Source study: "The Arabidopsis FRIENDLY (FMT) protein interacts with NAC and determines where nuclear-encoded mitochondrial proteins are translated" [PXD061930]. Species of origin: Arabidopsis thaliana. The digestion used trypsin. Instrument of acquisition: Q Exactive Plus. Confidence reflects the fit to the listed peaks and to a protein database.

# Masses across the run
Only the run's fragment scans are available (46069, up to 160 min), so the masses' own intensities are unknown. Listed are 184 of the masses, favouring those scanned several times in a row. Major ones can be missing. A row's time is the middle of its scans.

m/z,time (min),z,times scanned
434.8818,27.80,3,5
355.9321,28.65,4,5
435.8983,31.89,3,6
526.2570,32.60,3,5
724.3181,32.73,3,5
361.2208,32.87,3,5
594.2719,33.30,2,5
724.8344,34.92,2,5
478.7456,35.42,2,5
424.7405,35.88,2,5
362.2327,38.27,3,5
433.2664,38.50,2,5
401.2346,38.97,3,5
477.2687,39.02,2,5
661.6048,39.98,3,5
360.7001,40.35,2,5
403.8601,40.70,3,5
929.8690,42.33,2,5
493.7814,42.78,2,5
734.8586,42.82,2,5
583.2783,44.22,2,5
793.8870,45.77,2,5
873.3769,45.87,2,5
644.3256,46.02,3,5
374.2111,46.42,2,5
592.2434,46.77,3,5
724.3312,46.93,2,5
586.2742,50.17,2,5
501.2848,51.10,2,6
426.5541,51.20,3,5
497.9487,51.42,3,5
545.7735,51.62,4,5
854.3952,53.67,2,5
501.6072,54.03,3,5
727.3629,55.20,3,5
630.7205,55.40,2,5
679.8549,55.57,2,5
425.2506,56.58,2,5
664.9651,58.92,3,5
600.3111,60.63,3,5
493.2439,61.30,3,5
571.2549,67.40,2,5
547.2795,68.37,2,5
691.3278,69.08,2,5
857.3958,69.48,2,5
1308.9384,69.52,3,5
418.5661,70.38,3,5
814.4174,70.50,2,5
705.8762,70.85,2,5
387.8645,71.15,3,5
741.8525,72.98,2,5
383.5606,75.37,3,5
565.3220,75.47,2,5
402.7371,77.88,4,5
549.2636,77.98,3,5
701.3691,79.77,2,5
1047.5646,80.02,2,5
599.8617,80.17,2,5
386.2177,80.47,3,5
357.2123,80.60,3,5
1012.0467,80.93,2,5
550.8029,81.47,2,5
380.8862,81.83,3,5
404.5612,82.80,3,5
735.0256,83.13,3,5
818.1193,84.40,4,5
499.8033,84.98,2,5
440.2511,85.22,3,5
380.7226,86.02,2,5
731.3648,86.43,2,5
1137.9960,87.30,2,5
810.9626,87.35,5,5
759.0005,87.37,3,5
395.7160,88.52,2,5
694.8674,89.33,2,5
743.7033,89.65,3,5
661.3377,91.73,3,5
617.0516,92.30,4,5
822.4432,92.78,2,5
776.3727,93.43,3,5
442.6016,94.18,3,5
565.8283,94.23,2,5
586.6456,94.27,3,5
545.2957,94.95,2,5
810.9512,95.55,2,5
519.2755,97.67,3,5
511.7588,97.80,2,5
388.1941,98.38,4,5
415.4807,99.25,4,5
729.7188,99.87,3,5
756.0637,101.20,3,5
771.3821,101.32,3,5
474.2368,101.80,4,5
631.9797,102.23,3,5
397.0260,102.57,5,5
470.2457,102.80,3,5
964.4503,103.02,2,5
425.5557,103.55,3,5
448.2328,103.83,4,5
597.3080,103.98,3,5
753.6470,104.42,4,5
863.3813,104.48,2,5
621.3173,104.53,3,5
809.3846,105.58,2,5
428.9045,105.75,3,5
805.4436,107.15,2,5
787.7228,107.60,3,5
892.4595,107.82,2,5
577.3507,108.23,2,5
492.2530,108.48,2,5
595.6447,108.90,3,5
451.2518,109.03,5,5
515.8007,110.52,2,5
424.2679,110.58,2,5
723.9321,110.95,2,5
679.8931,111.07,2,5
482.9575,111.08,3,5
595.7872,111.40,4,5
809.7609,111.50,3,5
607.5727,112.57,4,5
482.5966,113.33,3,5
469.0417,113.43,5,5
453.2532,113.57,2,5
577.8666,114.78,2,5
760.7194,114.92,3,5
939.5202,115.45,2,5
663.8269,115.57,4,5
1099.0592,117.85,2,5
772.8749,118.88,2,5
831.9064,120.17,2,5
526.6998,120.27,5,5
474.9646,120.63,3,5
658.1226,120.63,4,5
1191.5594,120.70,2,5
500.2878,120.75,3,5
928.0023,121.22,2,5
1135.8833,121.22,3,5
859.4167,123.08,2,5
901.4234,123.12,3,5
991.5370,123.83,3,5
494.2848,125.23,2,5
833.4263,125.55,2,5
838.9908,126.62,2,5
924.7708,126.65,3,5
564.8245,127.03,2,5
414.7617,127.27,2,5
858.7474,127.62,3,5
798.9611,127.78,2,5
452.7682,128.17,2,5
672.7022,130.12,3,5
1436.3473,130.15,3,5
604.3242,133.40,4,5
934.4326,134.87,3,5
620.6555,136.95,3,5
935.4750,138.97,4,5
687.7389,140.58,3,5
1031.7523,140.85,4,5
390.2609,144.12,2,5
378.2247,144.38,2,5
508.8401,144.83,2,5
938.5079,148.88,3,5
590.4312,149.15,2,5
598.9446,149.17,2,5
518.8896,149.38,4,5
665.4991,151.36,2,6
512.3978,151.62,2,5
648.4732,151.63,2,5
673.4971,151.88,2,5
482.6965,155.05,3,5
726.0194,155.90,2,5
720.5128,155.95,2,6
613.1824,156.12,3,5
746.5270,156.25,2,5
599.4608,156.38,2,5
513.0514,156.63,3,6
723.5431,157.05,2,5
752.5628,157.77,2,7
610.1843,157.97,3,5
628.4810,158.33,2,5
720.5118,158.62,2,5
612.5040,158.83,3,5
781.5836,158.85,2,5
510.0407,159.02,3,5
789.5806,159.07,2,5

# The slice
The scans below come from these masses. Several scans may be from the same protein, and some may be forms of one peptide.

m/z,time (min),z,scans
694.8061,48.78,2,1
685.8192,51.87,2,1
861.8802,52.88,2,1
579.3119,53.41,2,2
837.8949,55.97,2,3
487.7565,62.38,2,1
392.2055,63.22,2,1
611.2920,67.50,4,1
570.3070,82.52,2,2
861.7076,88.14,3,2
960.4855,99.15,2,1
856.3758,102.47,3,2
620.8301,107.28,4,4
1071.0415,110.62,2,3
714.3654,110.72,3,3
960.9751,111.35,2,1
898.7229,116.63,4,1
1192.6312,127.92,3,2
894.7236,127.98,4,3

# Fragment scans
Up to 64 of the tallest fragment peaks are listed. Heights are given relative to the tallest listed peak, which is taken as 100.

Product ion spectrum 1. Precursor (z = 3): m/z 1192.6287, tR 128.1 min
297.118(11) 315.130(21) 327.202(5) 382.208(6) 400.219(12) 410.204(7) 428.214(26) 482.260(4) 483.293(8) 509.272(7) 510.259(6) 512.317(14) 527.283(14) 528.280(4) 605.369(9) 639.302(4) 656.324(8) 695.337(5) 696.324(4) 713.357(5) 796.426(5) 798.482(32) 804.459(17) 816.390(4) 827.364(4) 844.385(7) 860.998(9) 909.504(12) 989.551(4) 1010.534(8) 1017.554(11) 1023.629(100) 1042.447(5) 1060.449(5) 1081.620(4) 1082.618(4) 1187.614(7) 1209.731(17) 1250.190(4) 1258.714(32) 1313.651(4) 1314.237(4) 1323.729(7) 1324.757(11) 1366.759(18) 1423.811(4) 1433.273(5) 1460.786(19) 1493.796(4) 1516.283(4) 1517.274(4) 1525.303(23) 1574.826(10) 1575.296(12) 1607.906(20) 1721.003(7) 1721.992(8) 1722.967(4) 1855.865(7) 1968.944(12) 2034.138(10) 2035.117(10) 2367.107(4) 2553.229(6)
Candidate: EANLVEGMSEPSGLKPTDLPSVDSVPKPSIIVNR (very likely, 90%)
Protein: Enhancer of mRNA-decapping protein 4 (VCS, Q9LTT8)
Fragment assignments: {"798.482": "y(7)", "1023.629": "y(9)", "512.317": "y(9)^2", "1209.731": "y(11)", "605.369": "y(11)^2", "1324.757": "y(12)", "1423.811": "y(13)", "1607.906": "y(15)", "804.459": "y(15)^2", "1721.003": "y(16)", "860.998": "y(16)^2", "2034.138": "y(19)", "1017.554": "y(19)^2", "1081.620": "y(20)^2", "1258.714": "y(24)^2", "1366.759": "y(26)^2", "1460.786": "y(28)^2", "1525.303": "y(29)^2", "1574.826": "y(30)^2", "315.130": "b(3)", "428.214": "b(4)", "527.283": "b(5)", "656.324": "b(6)", "713.357": "b(7)", "844.385": "b(8)", "1060.449": "b(10)", "1855.865": "b(18)", "1968.944": "b(19)", "2367.107": "b(23)", "2553.229": "b(25)", "909.504": "y(17)-H2O^2", "1250.190": "y(24)-NH3^2", "1314.237": "y(25)-H2O^2", "1516.283": "y(29)-H2O^2", "297.118": "b(3)-H2O", "410.204": "b(4)-H2O", "509.272": "b(5)-H2O", "510.259": "b(5)-NH3", "639.302": "b(6)-NH3", "695.337": "b(7)-H2O", "696.324": "b(7)-NH3", "827.364": "b(8)-NH3", "1042.447": "b(10)-H2O", "400.219": "a(4)", "816.390": "a(8)", "327.202": "internal NLV", "483.293": "internal PSGLK", "1721.992": "y(16) 13C"}

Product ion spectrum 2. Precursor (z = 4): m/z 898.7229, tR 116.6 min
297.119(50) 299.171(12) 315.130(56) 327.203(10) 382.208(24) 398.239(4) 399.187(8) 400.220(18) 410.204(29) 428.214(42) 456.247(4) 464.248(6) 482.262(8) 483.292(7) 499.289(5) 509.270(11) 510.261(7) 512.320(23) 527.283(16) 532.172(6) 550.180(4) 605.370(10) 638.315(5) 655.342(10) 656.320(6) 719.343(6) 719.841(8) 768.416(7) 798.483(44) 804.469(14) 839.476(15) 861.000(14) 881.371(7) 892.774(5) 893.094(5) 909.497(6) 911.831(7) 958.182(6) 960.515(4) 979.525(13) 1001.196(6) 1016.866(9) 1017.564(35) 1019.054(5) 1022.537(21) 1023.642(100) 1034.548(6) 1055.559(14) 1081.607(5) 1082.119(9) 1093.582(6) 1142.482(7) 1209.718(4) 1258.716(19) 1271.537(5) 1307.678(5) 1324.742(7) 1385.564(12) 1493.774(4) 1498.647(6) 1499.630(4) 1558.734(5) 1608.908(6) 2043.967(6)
Compared with scan 1, the neutral mass is about 16.00 Da heavier. The peaks in common include scan 1's y(11), y(11)^2, y(12), y(15)^2, y(16)^2, y(19)^2, y(20)^2 and y(24)^2.
Candidate: EANLVEGM[Oxidation]SEPSGLKPTDLPSVDSVPKPSIIVNR (very likely, 90%)
Protein: Enhancer of mRNA-decapping protein 4 (VCS, Q9LTT8)
Fragment assignments: {"798.483": "y(7)", "1023.642": "y(9)", "512.320": "y(9)^2", "1209.718": "y(11)", "605.370": "y(11)^2", "1324.742": "y(12)", "804.469": "y(15)^2", "861.000": "y(16)^2", "1017.564": "y(19)^2", "1081.607": "y(20)^2", "1258.716": "y(24)^2", "839.476": "y(24)^3", "960.515": "y(27)^3", "979.525": "y(28)^3", "1022.537": "y(29)^3", "1055.559": "y(30)^3", "315.130": "b(3)", "428.214": "b(4)", "527.283": "b(5)", "656.320": "b(6)", "1558.734": "b(15)", "909.497": "y(17)-H2O^2", "297.119": "b(3)-H2O", "410.204": "b(4)-H2O", "509.270": "b(5)-H2O", "510.261": "b(5)-NH3", "638.315": "b(6)-H2O", "400.220": "a(4)", "499.289": "a(5)", "299.171": "internal ANL", "327.203": "internal NLV", "398.239": "internal ANLV", "399.187": "internal PSVD", "456.247": "internal NLVE", "483.292": "internal PSGLK"}

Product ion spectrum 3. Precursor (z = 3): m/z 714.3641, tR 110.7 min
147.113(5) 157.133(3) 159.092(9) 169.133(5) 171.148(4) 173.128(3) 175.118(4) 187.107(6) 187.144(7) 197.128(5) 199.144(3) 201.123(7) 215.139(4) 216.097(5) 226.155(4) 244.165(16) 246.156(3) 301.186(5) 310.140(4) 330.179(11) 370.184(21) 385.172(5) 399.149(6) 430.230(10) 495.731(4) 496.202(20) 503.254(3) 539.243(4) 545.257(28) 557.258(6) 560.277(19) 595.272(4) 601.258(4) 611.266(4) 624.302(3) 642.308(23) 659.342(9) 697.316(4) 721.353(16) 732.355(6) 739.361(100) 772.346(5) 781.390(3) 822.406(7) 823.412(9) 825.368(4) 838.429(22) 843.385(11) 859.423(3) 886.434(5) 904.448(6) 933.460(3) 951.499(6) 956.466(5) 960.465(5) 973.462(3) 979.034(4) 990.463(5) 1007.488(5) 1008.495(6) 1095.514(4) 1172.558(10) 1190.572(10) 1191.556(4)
Candidate: LSFPSAEATSQAIVPPN[Deamidated]GEPK (near certain, 98%)
Protein: Enhancer of mRNA-decapping protein 4 (VCS, Q9LTT8)
Fragment assignments: {"147.113": "y(1)", "244.165": "y(2)", "187.107": "y(3)^2", "430.230": "y(4)", "545.257": "y(5)", "642.308": "y(6)", "739.361": "y(7)", "370.184": "y(7)^2", "838.429": "y(8)", "201.123": "b(2)", "732.355": "b(7)", "904.448": "b(9)", "1190.572": "b(12)", "226.155": "y(2)-H2O", "624.302": "y(6)-H2O", "721.353": "y(7)-H2O", "330.179": "b(3)-H2O", "886.434": "b(9)-H2O", "973.462": "b(10)-H2O", "1172.558": "b(12)-H2O", "173.128": "a(2)", "169.133": "internal VP-CO", "197.128": "internal VP", "216.097": "internal SQ", "310.140": "internal PPN[Deamidated]", "385.172": "internal PSAE", "399.149": "internal PN[Deamidated]GE", "496.202": "internal PPN[Deamidated]GE", "557.258": "internal PSAEAT"}

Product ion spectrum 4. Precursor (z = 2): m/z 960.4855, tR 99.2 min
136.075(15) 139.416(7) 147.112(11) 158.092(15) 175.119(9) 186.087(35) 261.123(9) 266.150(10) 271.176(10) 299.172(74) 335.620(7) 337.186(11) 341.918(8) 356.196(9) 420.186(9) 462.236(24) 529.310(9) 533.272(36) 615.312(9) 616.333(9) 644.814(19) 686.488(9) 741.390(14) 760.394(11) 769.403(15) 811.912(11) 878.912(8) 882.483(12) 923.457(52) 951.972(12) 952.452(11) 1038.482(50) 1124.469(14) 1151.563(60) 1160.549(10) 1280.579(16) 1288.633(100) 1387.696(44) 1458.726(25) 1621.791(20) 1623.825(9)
Candidate: NALYAVHLDYGSSPVGTR (near certain, 99%)
Protein: Enhancer of mRNA-decapping protein 4 (VCS, Q9LTT8)
Fragment assignments: {"175.119": "y(1)", "529.310": "y(5)", "616.333": "y(6)", "760.394": "y(8)", "923.457": "y(9)", "1038.482": "y(10)", "1151.563": "y(11)", "1288.633": "y(12)", "644.814": "y(12)^2", "1387.696": "y(13)", "1458.726": "y(14)", "1621.791": "y(15)", "186.087": "b(2)", "299.172": "b(3)", "462.236": "b(4)", "533.272": "b(5)", "769.403": "b(7)", "882.483": "b(8)", "615.312": "b(6)-NH3", "158.092": "a(2)", "271.176": "a(3)", "951.972": "precursor-NH3^2", "136.075": "imm. Y"}

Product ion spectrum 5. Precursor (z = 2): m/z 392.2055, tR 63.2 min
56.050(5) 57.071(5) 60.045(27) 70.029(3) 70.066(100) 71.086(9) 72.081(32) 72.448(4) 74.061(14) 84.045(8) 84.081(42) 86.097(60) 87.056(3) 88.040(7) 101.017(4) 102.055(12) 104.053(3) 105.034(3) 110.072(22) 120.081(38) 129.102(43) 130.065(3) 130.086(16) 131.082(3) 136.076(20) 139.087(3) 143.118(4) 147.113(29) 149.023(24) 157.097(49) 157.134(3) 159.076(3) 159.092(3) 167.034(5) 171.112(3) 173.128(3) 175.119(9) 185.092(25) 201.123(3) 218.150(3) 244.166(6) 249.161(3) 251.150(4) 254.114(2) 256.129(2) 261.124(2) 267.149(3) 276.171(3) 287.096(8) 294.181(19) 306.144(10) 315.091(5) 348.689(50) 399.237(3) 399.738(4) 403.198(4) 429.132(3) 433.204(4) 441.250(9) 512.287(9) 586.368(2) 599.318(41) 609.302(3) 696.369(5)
Candidate: SPSAFFK (near certain, 99%)
Protein: Enhancer of mRNA-decapping protein 4 (VCS, Q9LTT8) (or a close relative)
Fragment assignments: {"147.113": "y(1)", "294.181": "y(2)", "441.250": "y(3)", "512.287": "y(4)", "599.318": "y(5)", "696.369": "y(6)", "348.689": "y(6)^2", "185.092": "b(2)", "129.102": "y(1)-H2O", "130.086": "y(1)-NH3", "276.171": "y(2)-H2O", "254.114": "b(3)-H2O", "60.045": "a(1)", "157.097": "a(2)", "131.082": "internal SA-CO", "159.076": "internal SA", "256.129": "internal PSA", "306.144": "internal SAF", "403.198": "internal PSAF", "70.066": "imm. P", "84.081": "imm. K-NH3", "120.081": "imm. F"}

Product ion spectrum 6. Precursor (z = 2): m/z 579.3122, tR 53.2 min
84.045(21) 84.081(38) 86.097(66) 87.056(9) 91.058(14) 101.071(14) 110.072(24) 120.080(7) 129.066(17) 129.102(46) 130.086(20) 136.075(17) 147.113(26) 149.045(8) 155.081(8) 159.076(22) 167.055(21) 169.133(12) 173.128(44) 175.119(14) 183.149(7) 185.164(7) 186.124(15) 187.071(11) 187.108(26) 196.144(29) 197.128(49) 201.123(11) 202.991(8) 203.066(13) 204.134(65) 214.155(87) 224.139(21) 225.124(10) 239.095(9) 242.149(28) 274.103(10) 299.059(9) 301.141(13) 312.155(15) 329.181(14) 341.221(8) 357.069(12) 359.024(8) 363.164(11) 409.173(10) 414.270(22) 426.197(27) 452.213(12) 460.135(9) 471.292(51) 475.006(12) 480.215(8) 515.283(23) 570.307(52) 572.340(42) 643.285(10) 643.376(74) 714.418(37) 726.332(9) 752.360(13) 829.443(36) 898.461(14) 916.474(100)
Candidate: QLSN[Deamidated]AATGPIGK (near certain, 99%)
Protein: Enhancer of mRNA-decapping protein 4 (VCS, Q9LTT8)
Fragment assignments: {"147.113": "y(1)", "204.134": "y(2)", "414.270": "y(4)", "471.292": "y(5)", "572.340": "y(6)", "643.376": "y(7)", "714.418": "y(8)", "829.443": "y(9)", "916.474": "y(10)", "515.283": "y(11)^2", "242.149": "b(2)", "329.181": "b(3)", "129.102": "y(1)-H2O", "130.086": "y(1)-NH3", "186.124": "y(2)-H2O", "187.108": "y(2)-NH3", "898.461": "y(10)-H2O", "224.139": "b(2)-H2O", "225.124": "b(2)-NH3", "312.155": "b(3)-NH3", "426.197": "b(4)-H2O", "101.071": "a(1)", "214.155": "a(2)", "570.307": "precursor-H2O^2", "155.081": "internal GP", "159.076": "internal TG", "173.128": "internal LS-CO", "187.071": "internal N[Deamidated]A", "201.123": "internal LS", "203.066": "internal SN[Deamidated]", "274.103": "internal SN[Deamidated]A", "84.045": "imm. Q-NH3", "84.081": "imm. K-NH3", "86.097": "imm. L/I"}

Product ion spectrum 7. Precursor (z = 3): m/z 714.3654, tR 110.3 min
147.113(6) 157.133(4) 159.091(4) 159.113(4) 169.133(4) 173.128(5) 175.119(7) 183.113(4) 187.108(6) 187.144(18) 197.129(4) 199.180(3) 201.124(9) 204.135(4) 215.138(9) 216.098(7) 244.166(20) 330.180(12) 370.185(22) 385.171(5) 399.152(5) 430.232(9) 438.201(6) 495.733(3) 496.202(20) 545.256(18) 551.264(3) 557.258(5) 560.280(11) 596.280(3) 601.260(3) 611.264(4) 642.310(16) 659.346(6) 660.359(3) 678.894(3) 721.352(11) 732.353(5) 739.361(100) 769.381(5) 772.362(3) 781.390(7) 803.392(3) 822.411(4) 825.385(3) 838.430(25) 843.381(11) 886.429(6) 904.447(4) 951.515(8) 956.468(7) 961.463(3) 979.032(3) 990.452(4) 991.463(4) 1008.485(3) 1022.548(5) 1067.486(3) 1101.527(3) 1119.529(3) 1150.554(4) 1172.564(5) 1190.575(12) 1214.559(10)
Same precursor as scan 3 and at about the same time. The peaks in common include that scan's y(2), y(3)^2, y(4), y(5), y(6), y(7), y(7)^2 and y(8).
Candidate: LSFPSAEATSQAIVPPN[Deamidated]GEPK (near certain, 98%)
Protein: Enhancer of mRNA-decapping protein 4 (VCS, Q9LTT8)
Fragment assignments: {"147.113": "y(1)", "244.166": "y(2)", "187.108": "y(3)^2", "430.232": "y(4)", "545.256": "y(5)", "642.310": "y(6)", "739.361": "y(7)", "370.185": "y(7)^2", "838.430": "y(8)", "951.515": "y(9)", "1022.548": "y(10)", "201.124": "b(2)", "732.353": "b(7)", "803.392": "b(8)", "904.447": "b(9)", "991.463": "b(10)", "1119.529": "b(11)", "1190.575": "b(12)", "721.352": "y(7)-H2O", "183.113": "b(2)-H2O", "330.180": "b(3)-H2O", "886.429": "b(9)-H2O", "1101.527": "b(11)-H2O", "1172.564": "b(12)-H2O", "173.128": "a(2)", "169.133": "internal VP-CO", "197.129": "internal VP", "216.098": "internal SQ", "385.171": "internal PSAE", "399.152": "internal PN[Deamidated]GE", "496.202": "internal PPN[Deamidated]GE", "557.258": "internal PSAEAT"}

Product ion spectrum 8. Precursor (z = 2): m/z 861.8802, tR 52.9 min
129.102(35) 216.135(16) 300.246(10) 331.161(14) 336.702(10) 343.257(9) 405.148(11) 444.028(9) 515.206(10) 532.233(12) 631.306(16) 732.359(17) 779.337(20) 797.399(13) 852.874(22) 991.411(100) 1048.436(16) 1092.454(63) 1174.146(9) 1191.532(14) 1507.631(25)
Candidate: SKDSNVTPDDDVSGMR (very likely, 90%)
Protein: Enhancer of mRNA-decapping protein 4 (VCS, Q9LTT8)
Fragment assignments: {"779.337": "y(7)", "991.411": "y(9)", "1092.454": "y(10)", "1191.532": "y(11)", "1507.631": "y(14)", "216.135": "b(2)", "331.161": "b(3)", "532.233": "b(5)", "631.306": "b(6)", "732.359": "b(7)", "515.206": "b(5)-NH3", "852.874": "precursor-H2O^2"}

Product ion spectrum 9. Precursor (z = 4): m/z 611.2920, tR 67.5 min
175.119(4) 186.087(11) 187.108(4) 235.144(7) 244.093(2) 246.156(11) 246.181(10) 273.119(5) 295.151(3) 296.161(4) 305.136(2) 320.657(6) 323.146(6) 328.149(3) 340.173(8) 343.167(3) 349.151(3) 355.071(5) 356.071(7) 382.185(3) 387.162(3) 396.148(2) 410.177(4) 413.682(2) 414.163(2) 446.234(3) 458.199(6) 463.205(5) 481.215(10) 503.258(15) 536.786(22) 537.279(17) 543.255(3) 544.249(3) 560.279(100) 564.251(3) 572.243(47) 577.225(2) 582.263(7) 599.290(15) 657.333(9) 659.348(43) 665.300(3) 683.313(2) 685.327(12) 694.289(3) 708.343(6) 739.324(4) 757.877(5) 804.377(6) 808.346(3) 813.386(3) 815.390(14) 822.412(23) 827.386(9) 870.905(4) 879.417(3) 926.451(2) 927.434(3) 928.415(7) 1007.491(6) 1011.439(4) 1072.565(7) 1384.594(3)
Candidate: DRDANIQDVNNDPRDTEVEVK (very likely, 90%)
Protein: Enhancer of mRNA-decapping protein 4 (VCS, Q9LTT8)
Fragment assignments: {"246.181": "y(2)", "1072.565": "y(9)", "536.786": "y(9)^2", "708.343": "y(12)^2", "757.877": "y(13)^2", "815.390": "y(14)^2", "879.417": "y(15)^2", "387.162": "b(3)", "458.199": "b(4)", "572.243": "b(5)", "685.327": "b(6)", "343.167": "b(6)^2", "813.386": "b(7)", "928.415": "b(8)", "870.905": "y(15)-NH3^2", "544.249": "a(5)", "657.333": "a(6)"}

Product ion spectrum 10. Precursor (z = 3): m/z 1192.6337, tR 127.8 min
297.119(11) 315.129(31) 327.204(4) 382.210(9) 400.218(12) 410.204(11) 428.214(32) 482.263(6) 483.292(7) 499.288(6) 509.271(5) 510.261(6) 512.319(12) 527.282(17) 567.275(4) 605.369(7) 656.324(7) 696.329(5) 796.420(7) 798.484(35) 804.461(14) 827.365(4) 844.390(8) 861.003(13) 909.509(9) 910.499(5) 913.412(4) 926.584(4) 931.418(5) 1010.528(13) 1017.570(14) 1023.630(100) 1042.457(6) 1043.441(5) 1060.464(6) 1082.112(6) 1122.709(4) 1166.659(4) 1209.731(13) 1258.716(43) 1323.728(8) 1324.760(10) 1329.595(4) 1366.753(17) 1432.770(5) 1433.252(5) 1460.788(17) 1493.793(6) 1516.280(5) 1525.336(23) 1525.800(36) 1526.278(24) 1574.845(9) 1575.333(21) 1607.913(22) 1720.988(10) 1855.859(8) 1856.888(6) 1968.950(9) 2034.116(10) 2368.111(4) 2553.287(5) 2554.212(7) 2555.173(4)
The same precursor as scan 1 and at about the same time. Shared peaks include scan 1's y(16), y(16)^2, y(19), y(19)^2, y(24)^2, y(26)^2, y(28)^2 and y(30)^2.
Candidate: EANLVEGMSEPSGLKPTDLPSVDSVPKPSIIVNR (very likely, 90%)
Protein: Enhancer of mRNA-decapping protein 4 (VCS, Q9LTT8)
Fragment assignments: {"798.484": "y(7)", "926.584": "y(8)", "1023.630": "y(9)", "512.319": "y(9)^2", "1122.709": "y(10)", "1209.731": "y(11)", "605.369": "y(11)^2", "1324.760": "y(12)", "1607.913": "y(15)", "804.461": "y(15)^2", "1720.988": "y(16)", "861.003": "y(16)^2", "2034.116": "y(19)", "1017.570": "y(19)^2", "1166.659": "y(22)^2", "1258.716": "y(24)^2", "1366.753": "y(26)^2", "1460.788": "y(28)^2", "1574.845": "y(30)^2", "315.129": "b(3)", "428.214": "b(4)", "527.282": "b(5)", "656.324": "b(6)", "844.390": "b(8)", "931.418": "b(9)", "1060.464": "b(10)", "1855.859": "b(18)", "1968.950": "b(19)", "909.509": "y(17)-H2O^2", "1516.280": "y(29)-H2O^2", "297.119": "b(3)-H2O", "410.204": "b(4)-H2O", "509.271": "b(5)-H2O", "510.261": "b(5)-NH3", "696.329": "b(7)-NH3", "827.365": "b(8)-NH3", "913.412": "b(9)-H2O", "1042.457": "b(10)-H2O", "1043.441": "b(10)-NH3", "400.218": "a(4)", "499.288": "a(5)", "327.204": "internal NLV", "483.292": "internal PSGLK"}

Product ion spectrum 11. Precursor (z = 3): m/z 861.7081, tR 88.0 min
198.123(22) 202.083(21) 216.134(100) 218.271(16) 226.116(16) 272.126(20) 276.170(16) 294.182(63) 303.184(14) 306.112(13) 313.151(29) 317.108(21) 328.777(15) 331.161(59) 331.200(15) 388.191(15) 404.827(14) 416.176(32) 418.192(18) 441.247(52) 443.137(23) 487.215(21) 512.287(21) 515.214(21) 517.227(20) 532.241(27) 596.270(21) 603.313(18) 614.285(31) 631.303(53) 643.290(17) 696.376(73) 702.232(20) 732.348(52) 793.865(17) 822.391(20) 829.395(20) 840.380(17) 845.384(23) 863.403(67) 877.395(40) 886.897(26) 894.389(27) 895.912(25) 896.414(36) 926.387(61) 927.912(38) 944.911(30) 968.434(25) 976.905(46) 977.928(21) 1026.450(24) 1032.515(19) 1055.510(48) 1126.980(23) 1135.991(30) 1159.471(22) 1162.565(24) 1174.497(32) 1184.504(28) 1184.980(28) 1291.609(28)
Against scan 8, the neutral mass is about 860.36 Da heavier. Recurring here: scan 8's b(2), b(3), b(5), b(6) and b(7).
Candidate: SKDSNVTPDDDVSGM[Oxidation]RS[Phospho]PSAFFK (likely, 75%) / SKDSNVTPDDDVS[Phospho]GM[Oxidation]RSPSAFFK (long shot, 20%)
The peaks do not settle the modification site.
Protein: Enhancer of mRNA-decapping protein 4 (VCS, Q9LTT8)
Fragment assignments (best match): {"294.182": "y(2)", "441.247": "y(3)", "512.287": "y(4)", "696.376": "y(6)", "926.387": "y(16)^2", "976.905": "y(17)^2", "1026.450": "y(18)^2", "1126.980": "y(20)^2", "1184.504": "y(21)^2", "216.134": "b(2)", "331.161": "b(3)", "418.192": "b(4)", "532.241": "b(5)", "631.303": "b(6)", "732.348": "b(7)", "829.395": "b(8)", "1174.497": "b(11)", "276.170": "y(2)-H2O", "877.395": "y(16)-H3PO4^2", "894.389": "y(16)-CH4SO^2", "927.912": "y(17)-H3PO4^2", "944.911": "y(17)-CH4SO^2", "198.123": "b(2)-H2O", "313.151": "b(3)-H2O", "515.214": "b(5)-NH3", "614.285": "b(6)-NH3", "603.313": "a(6)", "840.380": "precursor-CH4SO^3", "202.083": "internal SN", "317.108": "internal DSN", "416.176": "internal DSNV", "443.137": "internal PDDD"}

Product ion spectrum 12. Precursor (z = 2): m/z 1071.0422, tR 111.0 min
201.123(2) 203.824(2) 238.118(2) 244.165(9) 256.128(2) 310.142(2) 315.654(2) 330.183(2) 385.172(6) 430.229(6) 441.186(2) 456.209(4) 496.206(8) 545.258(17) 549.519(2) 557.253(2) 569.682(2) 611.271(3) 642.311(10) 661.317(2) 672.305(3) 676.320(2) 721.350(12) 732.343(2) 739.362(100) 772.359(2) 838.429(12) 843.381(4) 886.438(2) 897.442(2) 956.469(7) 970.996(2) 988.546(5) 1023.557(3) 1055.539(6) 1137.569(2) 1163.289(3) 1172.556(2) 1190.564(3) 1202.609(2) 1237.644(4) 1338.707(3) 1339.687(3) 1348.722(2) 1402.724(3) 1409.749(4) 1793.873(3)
Same neutral mass as scan 3, in a different charge state and at about the same time. Shared peaks include that scan's b(7), b(12), y(2), y(4), y(5), y(6), y(7) and y(8).
Candidate: LSFPSAEATSQAIVPPN[Deamidated]GEPK (near certain, 98%)
Protein: Enhancer of mRNA-decapping protein 4 (VCS, Q9LTT8)
Fragment assignments: {"244.165": "y(2)", "430.229": "y(4)", "545.258": "y(5)", "642.311": "y(6)", "739.362": "y(7)", "838.429": "y(8)", "1237.644": "y(12)", "1338.707": "y(13)", "1409.749": "y(14)", "1793.873": "y(18)", "897.442": "y(18)^2", "970.996": "y(19)^2", "201.123": "b(2)", "732.343": "b(7)", "1190.564": "b(12)", "1402.724": "b(14)", "721.350": "y(7)-H2O", "330.183": "b(3)-H2O", "886.438": "b(9)-H2O", "1172.556": "b(12)-H2O", "238.118": "internal PSA-H2O", "256.128": "internal PSA", "310.142": "internal PPN[Deamidated]", "385.172": "internal PSAE", "456.209": "internal PSAEA", "496.206": "internal PPN[Deamidated]GE", "557.253": "internal PSAEAT"}

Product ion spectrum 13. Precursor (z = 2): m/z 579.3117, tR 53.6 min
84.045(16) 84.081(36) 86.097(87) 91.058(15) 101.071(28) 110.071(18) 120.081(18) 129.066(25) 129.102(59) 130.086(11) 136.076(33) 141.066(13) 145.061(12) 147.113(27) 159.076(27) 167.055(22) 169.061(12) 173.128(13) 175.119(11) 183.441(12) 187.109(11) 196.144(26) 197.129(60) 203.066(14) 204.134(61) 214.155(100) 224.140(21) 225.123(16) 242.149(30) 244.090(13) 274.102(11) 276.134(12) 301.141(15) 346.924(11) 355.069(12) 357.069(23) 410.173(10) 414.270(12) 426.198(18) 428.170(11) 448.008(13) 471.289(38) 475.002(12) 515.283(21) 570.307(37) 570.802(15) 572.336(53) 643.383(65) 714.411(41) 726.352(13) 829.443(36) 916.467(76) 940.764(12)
Same precursor as scan 6 and at about the same time. Recurring here: scan 6's y(4), y(5), y(6), y(7), y(8), y(9), y(10) and y(11)^2.
Candidate: QLSN[Deamidated]AATGPIGK (near certain, 99%)
Protein: Enhancer of mRNA-decapping protein 4 (VCS, Q9LTT8)
Fragment assignments: {"147.113": "y(1)", "204.134": "y(2)", "414.270": "y(4)", "471.289": "y(5)", "572.336": "y(6)", "643.383": "y(7)", "714.411": "y(8)", "829.443": "y(9)", "916.467": "y(10)", "515.283": "y(11)^2", "242.149": "b(2)", "129.102": "y(1)-H2O", "130.086": "y(1)-NH3", "187.109": "y(2)-NH3", "224.140": "b(2)-H2O", "225.123": "b(2)-NH3", "426.198": "b(4)-H2O", "726.352": "b(8)-H2O", "101.071": "a(1)", "214.155": "a(2)", "570.307": "precursor-H2O^2", "570.802": "precursor-NH3^2", "141.066": "internal TG-H2O", "159.076": "internal TG", "203.066": "internal SN[Deamidated]", "274.102": "internal SN[Deamidated]A", "84.045": "imm. Q-NH3", "84.081": "imm. K-NH3", "86.097": "imm. L/I"}

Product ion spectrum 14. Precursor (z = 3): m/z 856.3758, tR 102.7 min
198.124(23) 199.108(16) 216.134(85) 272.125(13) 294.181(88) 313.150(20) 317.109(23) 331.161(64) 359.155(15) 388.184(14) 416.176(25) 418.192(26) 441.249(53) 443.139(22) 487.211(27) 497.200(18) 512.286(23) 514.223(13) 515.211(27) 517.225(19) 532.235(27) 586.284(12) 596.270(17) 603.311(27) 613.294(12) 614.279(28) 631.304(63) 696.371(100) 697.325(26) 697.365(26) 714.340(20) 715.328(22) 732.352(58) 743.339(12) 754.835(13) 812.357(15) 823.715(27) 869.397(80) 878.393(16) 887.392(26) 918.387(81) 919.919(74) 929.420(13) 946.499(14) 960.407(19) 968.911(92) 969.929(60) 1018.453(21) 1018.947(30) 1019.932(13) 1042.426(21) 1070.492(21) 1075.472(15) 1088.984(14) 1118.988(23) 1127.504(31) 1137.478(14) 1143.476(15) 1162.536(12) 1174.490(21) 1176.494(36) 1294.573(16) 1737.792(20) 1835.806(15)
Relative to scan 8, this peptide measures about 844.36 Da heavier. Shared peaks include that scan's b(2), b(3), b(5), b(6) and b(7).
Candidate: SKDSNVTPDDDVSGMRS[Phospho]PSAFFK (very likely, 85%) / SKDSNVTPDDDVS[Phospho]GMRSPSAFFK (long shot, 10%)
The peaks do not settle the modification site.
Protein: Enhancer of mRNA-decapping protein 4 (VCS, Q9LTT8)
Fragment assignments (best match): {"294.181": "y(2)", "441.249": "y(3)", "512.286": "y(4)", "696.371": "y(6)", "1294.573": "y(11)", "697.325": "y(12)^2", "754.835": "y(13)^2", "812.357": "y(14)^2", "918.387": "y(16)^2", "968.911": "y(17)^2", "1018.453": "y(18)^2", "1075.472": "y(19)^2", "1118.988": "y(20)^2", "1176.494": "y(21)^2", "216.134": "b(2)", "331.161": "b(3)", "418.192": "b(4)", "532.235": "b(5)", "631.304": "b(6)", "732.352": "b(7)", "1174.490": "b(11)", "1137.478": "b(21)^2", "1737.792": "y(16)-H3PO4", "869.397": "y(16)-H3PO4^2", "919.919": "y(17)-H3PO4^2", "960.407": "y(17)-NH3^2", "1127.504": "y(21)-H3PO4^2", "198.124": "b(2)-H2O", "199.108": "b(2)-NH3", "313.150": "b(3)-H2O", "514.223": "b(5)-H2O", "515.211": "b(5)-NH3", "613.294": "b(6)-H2O", "614.279": "b(6)-NH3", "714.340": "b(7)-H2O", "715.328": "b(7)-NH3", "1042.426": "b(10)-NH3", "887.392": "b(17)-H3PO4^2", "603.311": "a(6)", "823.715": "precursor-H3PO4^3", "317.109": "internal DSN", "359.155": "internal DVSG", "416.176": "internal DSNV", "443.139": "internal PDDD", "1018.947": "y(18)^2 13C"}

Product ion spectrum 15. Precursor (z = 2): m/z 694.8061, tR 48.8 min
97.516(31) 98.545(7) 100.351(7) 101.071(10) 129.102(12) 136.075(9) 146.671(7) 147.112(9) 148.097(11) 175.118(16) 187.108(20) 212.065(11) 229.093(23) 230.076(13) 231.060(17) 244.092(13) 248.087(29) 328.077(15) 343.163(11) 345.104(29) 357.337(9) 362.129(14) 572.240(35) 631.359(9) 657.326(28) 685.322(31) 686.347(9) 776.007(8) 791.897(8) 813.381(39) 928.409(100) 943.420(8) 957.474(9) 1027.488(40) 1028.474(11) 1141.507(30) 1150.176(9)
Against scan 9, the neutral mass is about 1053.54 Da lighter. The peaks in common include scan 9's b(5), b(6), b(6)^2, b(7) and b(8).
Candidate: DRDANIQDVNND (near certain, 99%)
Protein: Enhancer of mRNA-decapping protein 4 (VCS, Q9LTT8)
Fragment assignments: {"248.087": "y(2)", "362.129": "y(3)", "572.240": "b(5)", "685.322": "b(6)", "343.163": "b(6)^2", "813.381": "b(7)", "928.409": "b(8)", "1027.488": "b(9)", "1141.507": "b(10)", "230.076": "y(2)-H2O", "231.060": "y(2)-NH3", "345.104": "y(3)-NH3", "657.326": "a(6)", "229.093": "internal NN", "244.092": "internal QD", "101.071": "imm. Q"}

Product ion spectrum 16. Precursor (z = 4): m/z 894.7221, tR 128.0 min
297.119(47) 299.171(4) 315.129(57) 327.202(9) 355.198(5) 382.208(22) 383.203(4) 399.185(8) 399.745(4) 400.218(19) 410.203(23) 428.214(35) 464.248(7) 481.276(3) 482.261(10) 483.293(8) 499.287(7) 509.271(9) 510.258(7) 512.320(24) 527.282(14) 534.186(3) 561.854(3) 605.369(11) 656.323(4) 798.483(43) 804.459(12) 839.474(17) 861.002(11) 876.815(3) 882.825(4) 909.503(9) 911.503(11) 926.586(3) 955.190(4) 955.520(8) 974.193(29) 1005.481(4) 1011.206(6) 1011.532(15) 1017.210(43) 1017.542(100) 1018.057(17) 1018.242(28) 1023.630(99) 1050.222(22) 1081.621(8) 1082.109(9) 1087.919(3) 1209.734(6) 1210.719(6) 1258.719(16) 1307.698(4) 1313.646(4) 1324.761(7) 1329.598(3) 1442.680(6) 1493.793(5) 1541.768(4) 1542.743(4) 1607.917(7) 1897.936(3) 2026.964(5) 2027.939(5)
The same neutral mass as scan 1, in a different charge state and at about the same time. Recurring here: that scan's y(11), y(11)^2, y(12), y(15), y(15)^2, y(16)^2, y(20)^2 and y(24)^2.
Candidate: EANLVEGMSEPSGLKPTDLPSVDSVPKPSIIVNR (near certain, 99%)
Protein: Enhancer of mRNA-decapping protein 4 (VCS, Q9LTT8)
Fragment assignments: {"798.483": "y(7)", "399.745": "y(7)^2", "926.586": "y(8)", "1023.630": "y(9)", "512.320": "y(9)^2", "561.854": "y(10)^2", "1209.734": "y(11)", "605.369": "y(11)^2", "1324.761": "y(12)", "1607.917": "y(15)", "804.459": "y(15)^2", "861.002": "y(16)^2", "1081.621": "y(20)^2", "1258.719": "y(24)^2", "839.474": "y(24)^3", "911.503": "y(26)^3", "955.190": "y(27)^3", "974.193": "y(28)^3", "1017.210": "y(29)^3", "1050.222": "y(30)^3", "1087.919": "y(31)^3", "315.129": "b(3)", "428.214": "b(4)", "527.282": "b(5)", "656.323": "b(6)", "1542.743": "b(15)", "909.503": "y(17)-H2O^2", "297.119": "b(3)-H2O", "410.203": "b(4)-H2O", "509.271": "b(5)-H2O", "510.258": "b(5)-NH3", "400.218": "a(4)", "499.287": "a(5)", "299.171": "internal ANL", "327.202": "internal NLV", "355.198": "internal PSGL", "399.185": "internal PSVD", "483.293": "internal PSGLK", "955.520": "y(27)^3 13C", "1017.542": "y(29)^3 13C"}

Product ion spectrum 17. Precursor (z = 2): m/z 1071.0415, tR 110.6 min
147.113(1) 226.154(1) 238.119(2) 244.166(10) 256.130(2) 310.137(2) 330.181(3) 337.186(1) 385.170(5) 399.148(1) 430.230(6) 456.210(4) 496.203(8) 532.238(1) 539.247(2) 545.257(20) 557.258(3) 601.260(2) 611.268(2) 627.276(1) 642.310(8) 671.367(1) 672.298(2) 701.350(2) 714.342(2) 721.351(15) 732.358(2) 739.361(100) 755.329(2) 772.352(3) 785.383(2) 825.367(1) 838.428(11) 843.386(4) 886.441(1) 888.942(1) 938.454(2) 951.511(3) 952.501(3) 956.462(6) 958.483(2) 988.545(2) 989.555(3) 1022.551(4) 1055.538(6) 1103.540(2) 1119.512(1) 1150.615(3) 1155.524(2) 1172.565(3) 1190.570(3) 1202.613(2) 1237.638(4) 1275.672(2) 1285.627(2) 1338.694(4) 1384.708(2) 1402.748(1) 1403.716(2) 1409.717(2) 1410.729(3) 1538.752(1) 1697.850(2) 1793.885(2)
The same precursor as scan 12 and at about the same time. Shared peaks include that scan's y(4), y(5), y(6), y(7), y(8), y(12), y(13) and y(18).
Candidate: LSFPSAEATSQAIVPPN[Deamidated]GEPK (near certain, 99%)
Protein: Enhancer of mRNA-decapping protein 4 (VCS, Q9LTT8)
Fragment assignments: {"147.113": "y(1)", "244.166": "y(2)", "430.230": "y(4)", "545.257": "y(5)", "642.310": "y(6)", "739.361": "y(7)", "838.428": "y(8)", "951.511": "y(9)", "1022.551": "y(10)", "1150.615": "y(11)", "1237.638": "y(12)", "1338.694": "y(13)", "1409.717": "y(14)", "1538.752": "y(15)", "1793.885": "y(18)", "732.358": "b(7)", "1119.512": "b(11)", "1190.570": "b(12)", "226.154": "y(2)-H2O", "721.351": "y(7)-H2O", "888.942": "y(18)-NH3^2", "330.181": "b(3)-H2O", "714.342": "b(7)-H2O", "785.383": "b(8)-H2O", "886.441": "b(9)-H2O", "1172.565": "b(12)-H2O", "1285.627": "b(13)-H2O", "1384.708": "b(14)-H2O", "238.119": "internal PSA-H2O", "256.130": "internal PSA", "310.137": "internal PPN[Deamidated]", "385.170": "internal PSAE", "399.148": "internal PN[Deamidated]GE", "456.210": "internal PSAEA", "496.203": "internal PPN[Deamidated]GE", "557.258": "internal PSAEAT", "1410.729": "y(14) 13C"}

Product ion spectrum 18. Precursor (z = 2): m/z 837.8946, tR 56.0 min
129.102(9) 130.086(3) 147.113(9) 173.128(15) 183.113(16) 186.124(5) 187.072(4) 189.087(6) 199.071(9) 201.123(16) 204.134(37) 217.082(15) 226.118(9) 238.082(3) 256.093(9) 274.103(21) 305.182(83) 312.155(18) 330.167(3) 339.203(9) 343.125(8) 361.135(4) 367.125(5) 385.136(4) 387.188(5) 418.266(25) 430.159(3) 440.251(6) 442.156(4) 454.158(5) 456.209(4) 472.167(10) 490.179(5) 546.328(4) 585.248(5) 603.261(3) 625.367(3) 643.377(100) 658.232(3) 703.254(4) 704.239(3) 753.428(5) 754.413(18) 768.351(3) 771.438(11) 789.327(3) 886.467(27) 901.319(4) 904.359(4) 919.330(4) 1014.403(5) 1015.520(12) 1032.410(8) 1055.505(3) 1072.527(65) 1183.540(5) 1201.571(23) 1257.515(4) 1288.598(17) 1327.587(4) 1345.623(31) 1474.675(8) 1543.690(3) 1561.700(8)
Candidate: ISEGSEGEDQPQITGK (near certain, 99%)
Protein: Enhancer of mRNA-decapping protein 4 (VCS, Q9LTT8)
Fragment assignments: {"147.113": "y(1)", "204.134": "y(2)", "305.182": "y(3)", "418.266": "y(4)", "546.328": "y(5)", "643.377": "y(6)", "771.438": "y(7)", "886.467": "y(8)", "1072.527": "y(10)", "1201.571": "y(11)", "1288.598": "y(12)", "1345.623": "y(13)", "1474.675": "y(14)", "1561.700": "y(15)", "201.123": "b(2)", "330.167": "b(3)", "387.188": "b(4)", "603.261": "b(6)", "789.327": "b(8)", "904.359": "b(9)", "1032.410": "b(10)", "1257.515": "b(12)", "129.102": "y(1)-H2O", "130.086": "y(1)-NH3", "186.124": "y(2)-H2O", "625.367": "y(6)-H2O", "753.428": "y(7)-H2O", "754.413": "y(7)-NH3", "1055.505": "y(10)-NH3", "1543.690": "y(15)-H2O", "183.113": "b(2)-H2O", "312.155": "b(3)-H2O", "456.209": "b(5)-H2O", "585.248": "b(6)-H2O", "1014.403": "b(10)-H2O", "173.128": "a(2)", "187.072": "internal EG", "189.087": "internal SE-CO", "199.071": "internal SE-H2O", "217.082": "internal SE", "226.118": "internal QP", "256.093": "internal SEG-H2O", "274.103": "internal SEG", "339.203": "internal PQI", "361.135": "internal SEGS", "430.159": "internal GEDQ", "440.251": "internal PQIT"}

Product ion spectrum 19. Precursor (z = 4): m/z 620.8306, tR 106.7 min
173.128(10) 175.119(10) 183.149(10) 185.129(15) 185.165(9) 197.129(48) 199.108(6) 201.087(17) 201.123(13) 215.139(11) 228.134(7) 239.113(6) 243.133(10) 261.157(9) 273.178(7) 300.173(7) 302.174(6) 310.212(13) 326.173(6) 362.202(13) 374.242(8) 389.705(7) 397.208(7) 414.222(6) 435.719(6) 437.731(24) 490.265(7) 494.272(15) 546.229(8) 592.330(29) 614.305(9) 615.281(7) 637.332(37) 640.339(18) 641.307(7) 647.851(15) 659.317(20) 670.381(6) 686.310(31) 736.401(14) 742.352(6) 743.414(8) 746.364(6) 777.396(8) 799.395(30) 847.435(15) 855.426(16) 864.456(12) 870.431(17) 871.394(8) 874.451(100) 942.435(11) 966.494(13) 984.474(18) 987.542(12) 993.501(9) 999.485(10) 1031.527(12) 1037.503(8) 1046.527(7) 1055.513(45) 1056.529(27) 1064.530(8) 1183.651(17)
Candidate: LSGYHTPVEAIEPVIPHHELGGK (near certain, 99%)
Protein: Enhancer of mRNA-decapping protein 4 (VCS, Q9LTT8)
Fragment assignments: {"261.157": "y(3)", "374.242": "y(4)", "640.339": "y(6)", "777.396": "y(7)", "874.451": "y(8)", "437.731": "y(8)^2", "987.542": "y(9)", "494.272": "y(9)^2", "1183.651": "y(11)", "592.330": "y(11)^2", "201.123": "b(2)", "659.317": "b(6)", "855.426": "b(8)", "984.474": "b(9)", "1055.513": "b(10)", "647.851": "y(12)-H2O^2", "641.307": "b(6)-H2O", "1037.503": "b(10)-H2O", "173.128": "a(2)", "185.129": "internal AI", "197.129": "internal PV", "199.108": "internal TP", "201.087": "internal EA", "215.139": "internal IE-CO", "228.134": "internal LGG", "239.113": "internal HT", "243.133": "internal IE", "310.212": "internal PVI", "397.208": "internal PVEA", "614.305": "internal PHHEL"}

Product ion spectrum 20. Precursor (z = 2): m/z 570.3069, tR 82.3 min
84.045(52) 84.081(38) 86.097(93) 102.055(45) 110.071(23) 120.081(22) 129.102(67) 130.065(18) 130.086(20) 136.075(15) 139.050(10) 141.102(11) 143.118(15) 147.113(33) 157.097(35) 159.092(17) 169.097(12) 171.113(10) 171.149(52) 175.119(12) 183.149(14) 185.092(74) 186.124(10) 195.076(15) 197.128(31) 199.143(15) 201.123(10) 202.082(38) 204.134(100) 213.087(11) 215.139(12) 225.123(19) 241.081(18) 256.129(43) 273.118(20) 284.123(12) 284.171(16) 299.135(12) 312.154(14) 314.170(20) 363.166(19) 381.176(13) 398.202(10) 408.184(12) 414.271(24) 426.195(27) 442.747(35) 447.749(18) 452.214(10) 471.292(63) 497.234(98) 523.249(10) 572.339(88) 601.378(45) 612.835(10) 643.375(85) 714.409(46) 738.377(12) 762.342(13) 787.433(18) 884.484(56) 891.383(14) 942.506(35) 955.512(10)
Against scan 13, the neutral mass is about 18.01 Da lighter. The peaks in common include scan 13's y(1), y(2), y(4), y(5), y(6), y(7) and y(8).
Candidate: [Gln->pyro-Glu]-QLSNAATGPIGK (near certain, 99%)
Protein: Enhancer of mRNA-decapping protein 4 (VCS, Q9LTT8)
Fragment assignments: {"147.113": "y(1)", "204.134": "y(2)", "414.271": "y(4)", "471.292": "y(5)", "572.339": "y(6)", "643.375": "y(7)", "714.409": "y(8)", "225.123": "b(2)", "312.154": "b(3)", "426.195": "b(4)", "497.234": "b(5)", "129.102": "y(1)-H2O", "130.086": "y(1)-NH3", "186.124": "y(2)-H2O", "408.184": "b(4)-H2O", "84.045": "a(1)", "197.128": "a(2)", "398.202": "a(4)", "143.118": "internal IG-CO", "171.113": "internal IG", "201.123": "internal LS", "202.082": "internal SN", "256.129": "internal TGP", "273.118": "internal SNA", "84.081": "imm. K-NH3", "86.097": "imm. L/I"}

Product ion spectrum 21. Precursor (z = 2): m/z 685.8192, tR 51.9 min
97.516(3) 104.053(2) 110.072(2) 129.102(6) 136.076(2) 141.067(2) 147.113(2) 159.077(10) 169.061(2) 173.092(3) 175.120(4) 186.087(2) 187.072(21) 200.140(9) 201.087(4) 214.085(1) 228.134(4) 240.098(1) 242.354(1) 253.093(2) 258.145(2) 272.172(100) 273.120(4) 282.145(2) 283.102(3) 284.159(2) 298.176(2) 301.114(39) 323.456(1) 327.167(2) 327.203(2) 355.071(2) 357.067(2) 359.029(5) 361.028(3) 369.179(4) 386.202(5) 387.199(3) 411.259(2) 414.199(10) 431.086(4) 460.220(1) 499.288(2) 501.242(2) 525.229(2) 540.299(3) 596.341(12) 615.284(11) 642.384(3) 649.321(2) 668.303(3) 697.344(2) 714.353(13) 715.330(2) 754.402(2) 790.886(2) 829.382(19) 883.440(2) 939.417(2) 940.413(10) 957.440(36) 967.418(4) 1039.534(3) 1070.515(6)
Candidate: DANIQDVNNDPR (near certain, 99%)
Protein: Enhancer of mRNA-decapping protein 4 (VCS, Q9LTT8)
Fragment assignments: {"175.120": "y(1)", "272.172": "y(2)", "387.199": "y(3)", "501.242": "y(4)", "615.284": "y(5)", "714.353": "y(6)", "829.382": "y(7)", "957.440": "y(8)", "1070.515": "y(9)", "187.072": "b(2)", "301.114": "b(3)", "414.199": "b(4)", "940.413": "y(8)-NH3", "169.061": "b(2)-H2O", "283.102": "b(3)-H2O", "525.229": "b(5)-NH3", "967.418": "b(9)-NH3", "159.077": "a(2)", "273.120": "a(3)", "386.202": "a(4)", "186.087": "internal AN", "200.140": "internal NI-CO", "228.134": "internal NI"}

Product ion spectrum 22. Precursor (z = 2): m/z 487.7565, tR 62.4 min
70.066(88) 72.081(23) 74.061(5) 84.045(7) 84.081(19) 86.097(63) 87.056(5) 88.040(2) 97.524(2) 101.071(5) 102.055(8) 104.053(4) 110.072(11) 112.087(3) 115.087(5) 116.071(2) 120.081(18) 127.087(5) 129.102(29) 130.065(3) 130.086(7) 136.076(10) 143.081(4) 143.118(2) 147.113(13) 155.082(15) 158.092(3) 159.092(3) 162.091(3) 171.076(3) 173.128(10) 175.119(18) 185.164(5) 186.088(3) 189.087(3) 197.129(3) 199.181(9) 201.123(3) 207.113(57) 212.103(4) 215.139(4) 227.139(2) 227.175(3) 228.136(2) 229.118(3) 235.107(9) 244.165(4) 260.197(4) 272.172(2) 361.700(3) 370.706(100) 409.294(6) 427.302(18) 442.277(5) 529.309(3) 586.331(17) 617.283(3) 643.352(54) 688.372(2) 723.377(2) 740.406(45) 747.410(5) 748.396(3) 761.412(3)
Candidate: SFPGGSGPIR (near certain, 99%)
Protein: Enhancer of mRNA-decapping protein 4 (VCS, Q9LTT8)
Fragment assignments: {"175.119": "y(1)", "442.277": "y(4)", "529.309": "y(5)", "586.331": "y(6)", "643.352": "y(7)", "740.406": "y(8)", "370.706": "y(8)^2", "235.107": "b(2)", "158.092": "y(1)-NH3", "723.377": "y(8)-NH3", "361.700": "y(8)-H2O^2", "207.113": "a(2)", "127.087": "internal PG-CO", "155.082": "internal PG", "212.103": "internal PGG", "70.066": "imm. P", "86.097": "imm. L/I", "112.087": "imm. R-NH3", "120.081": "imm. F"}

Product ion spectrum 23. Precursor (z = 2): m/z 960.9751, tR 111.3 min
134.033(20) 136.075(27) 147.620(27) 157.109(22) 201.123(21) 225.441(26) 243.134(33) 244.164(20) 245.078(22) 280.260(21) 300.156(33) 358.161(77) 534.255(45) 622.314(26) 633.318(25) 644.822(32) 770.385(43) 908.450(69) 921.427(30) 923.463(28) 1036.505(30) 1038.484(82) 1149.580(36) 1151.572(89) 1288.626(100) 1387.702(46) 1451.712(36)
Compared with scan 4, this peptide measures about 0.98 Da heavier. The peaks in common include scan 4's y(9), y(10), y(11), y(12), y(12)^2 and y(13). Shifted by that mass: that scan's b(3) to 300.156, b(5) to 534.255, b(7) to 770.385.
Candidate: N[Deamidated]ALYAVHLDYGSSPVGTR (very likely, 85%)
Protein: Enhancer of mRNA-decapping protein 4 (VCS, Q9LTT8)
Fragment assignments: {"923.463": "y(9)", "1038.484": "y(10)", "1151.572": "y(11)", "1288.626": "y(12)", "644.822": "y(12)^2", "1387.702": "y(13)", "300.156": "b(3)", "534.255": "b(5)", "633.318": "b(6)", "770.385": "b(7)", "157.109": "y(1)-H2O", "136.075": "imm. Y"}

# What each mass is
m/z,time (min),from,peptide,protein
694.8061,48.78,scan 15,DRDANIQDVNND,VCS
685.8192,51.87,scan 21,DANIQDVNNDPR,VCS
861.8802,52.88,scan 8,SKDSNVTPDDDVSGMR,VCS
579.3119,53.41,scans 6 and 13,QLSN[Deamidated]AATGPIGK,VCS
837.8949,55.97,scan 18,ISEGSEGEDQPQITGK,VCS
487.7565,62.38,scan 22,SFPGGSGPIR,VCS
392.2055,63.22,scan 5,SPSAFFK,VCS (or a close relative)
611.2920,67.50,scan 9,DRDANIQDVNNDPRDTEVEVK,VCS
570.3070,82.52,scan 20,[Gln->pyro-Glu]-QLSNAATGPIGK,VCS
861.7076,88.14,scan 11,SKDSNVTPDDDVSGM[Oxidation]RS[Phospho]PSAFFK (site uncertain),VCS
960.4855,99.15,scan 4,NALYAVHLDYGSSPVGTR,VCS
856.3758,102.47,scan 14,SKDSNVTPDDDVSGMRS[Phospho]PSAFFK (site uncertain),VCS
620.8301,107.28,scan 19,LSGYHTPVEAIEPVIPHHELGGK,VCS
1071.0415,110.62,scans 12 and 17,LSFPSAEATSQAIVPPN[Deamidated]GEPK,VCS
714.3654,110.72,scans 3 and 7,LSFPSAEATSQAIVPPN[Deamidated]GEPK,VCS
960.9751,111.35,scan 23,N[Deamidated]ALYAVHLDYGSSPVGTR,VCS
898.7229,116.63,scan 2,EANLVEGM[Oxidation]SEPSGLKPTDLPSVDSVPKPSIIVNR,VCS
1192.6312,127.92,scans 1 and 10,EANLVEGMSEPSGLKPTDLPSVDSVPKPSIIVNR,VCS
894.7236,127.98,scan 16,EANLVEGMSEPSGLKPTDLPSVDSVPKPSIIVNR,VCS

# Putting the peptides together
- Scans 1, 2, 3, 4, 5, 6, 7, 8, 9, 10, 11, 12, 13, 14, 15, 16, 17, 18, 19, 20, 21, 22 and 23: 13 peptides of Enhancer of mRNA-decapping protein 4 (VCS, Q9LTT8). These scans cover residues 142-151, 267-282, 491-508, 576-609, 616-636, 667-689, 720-742, 771-791 and 942-953 of its 1344 residues. 1 of the peptides could also come from a close relative.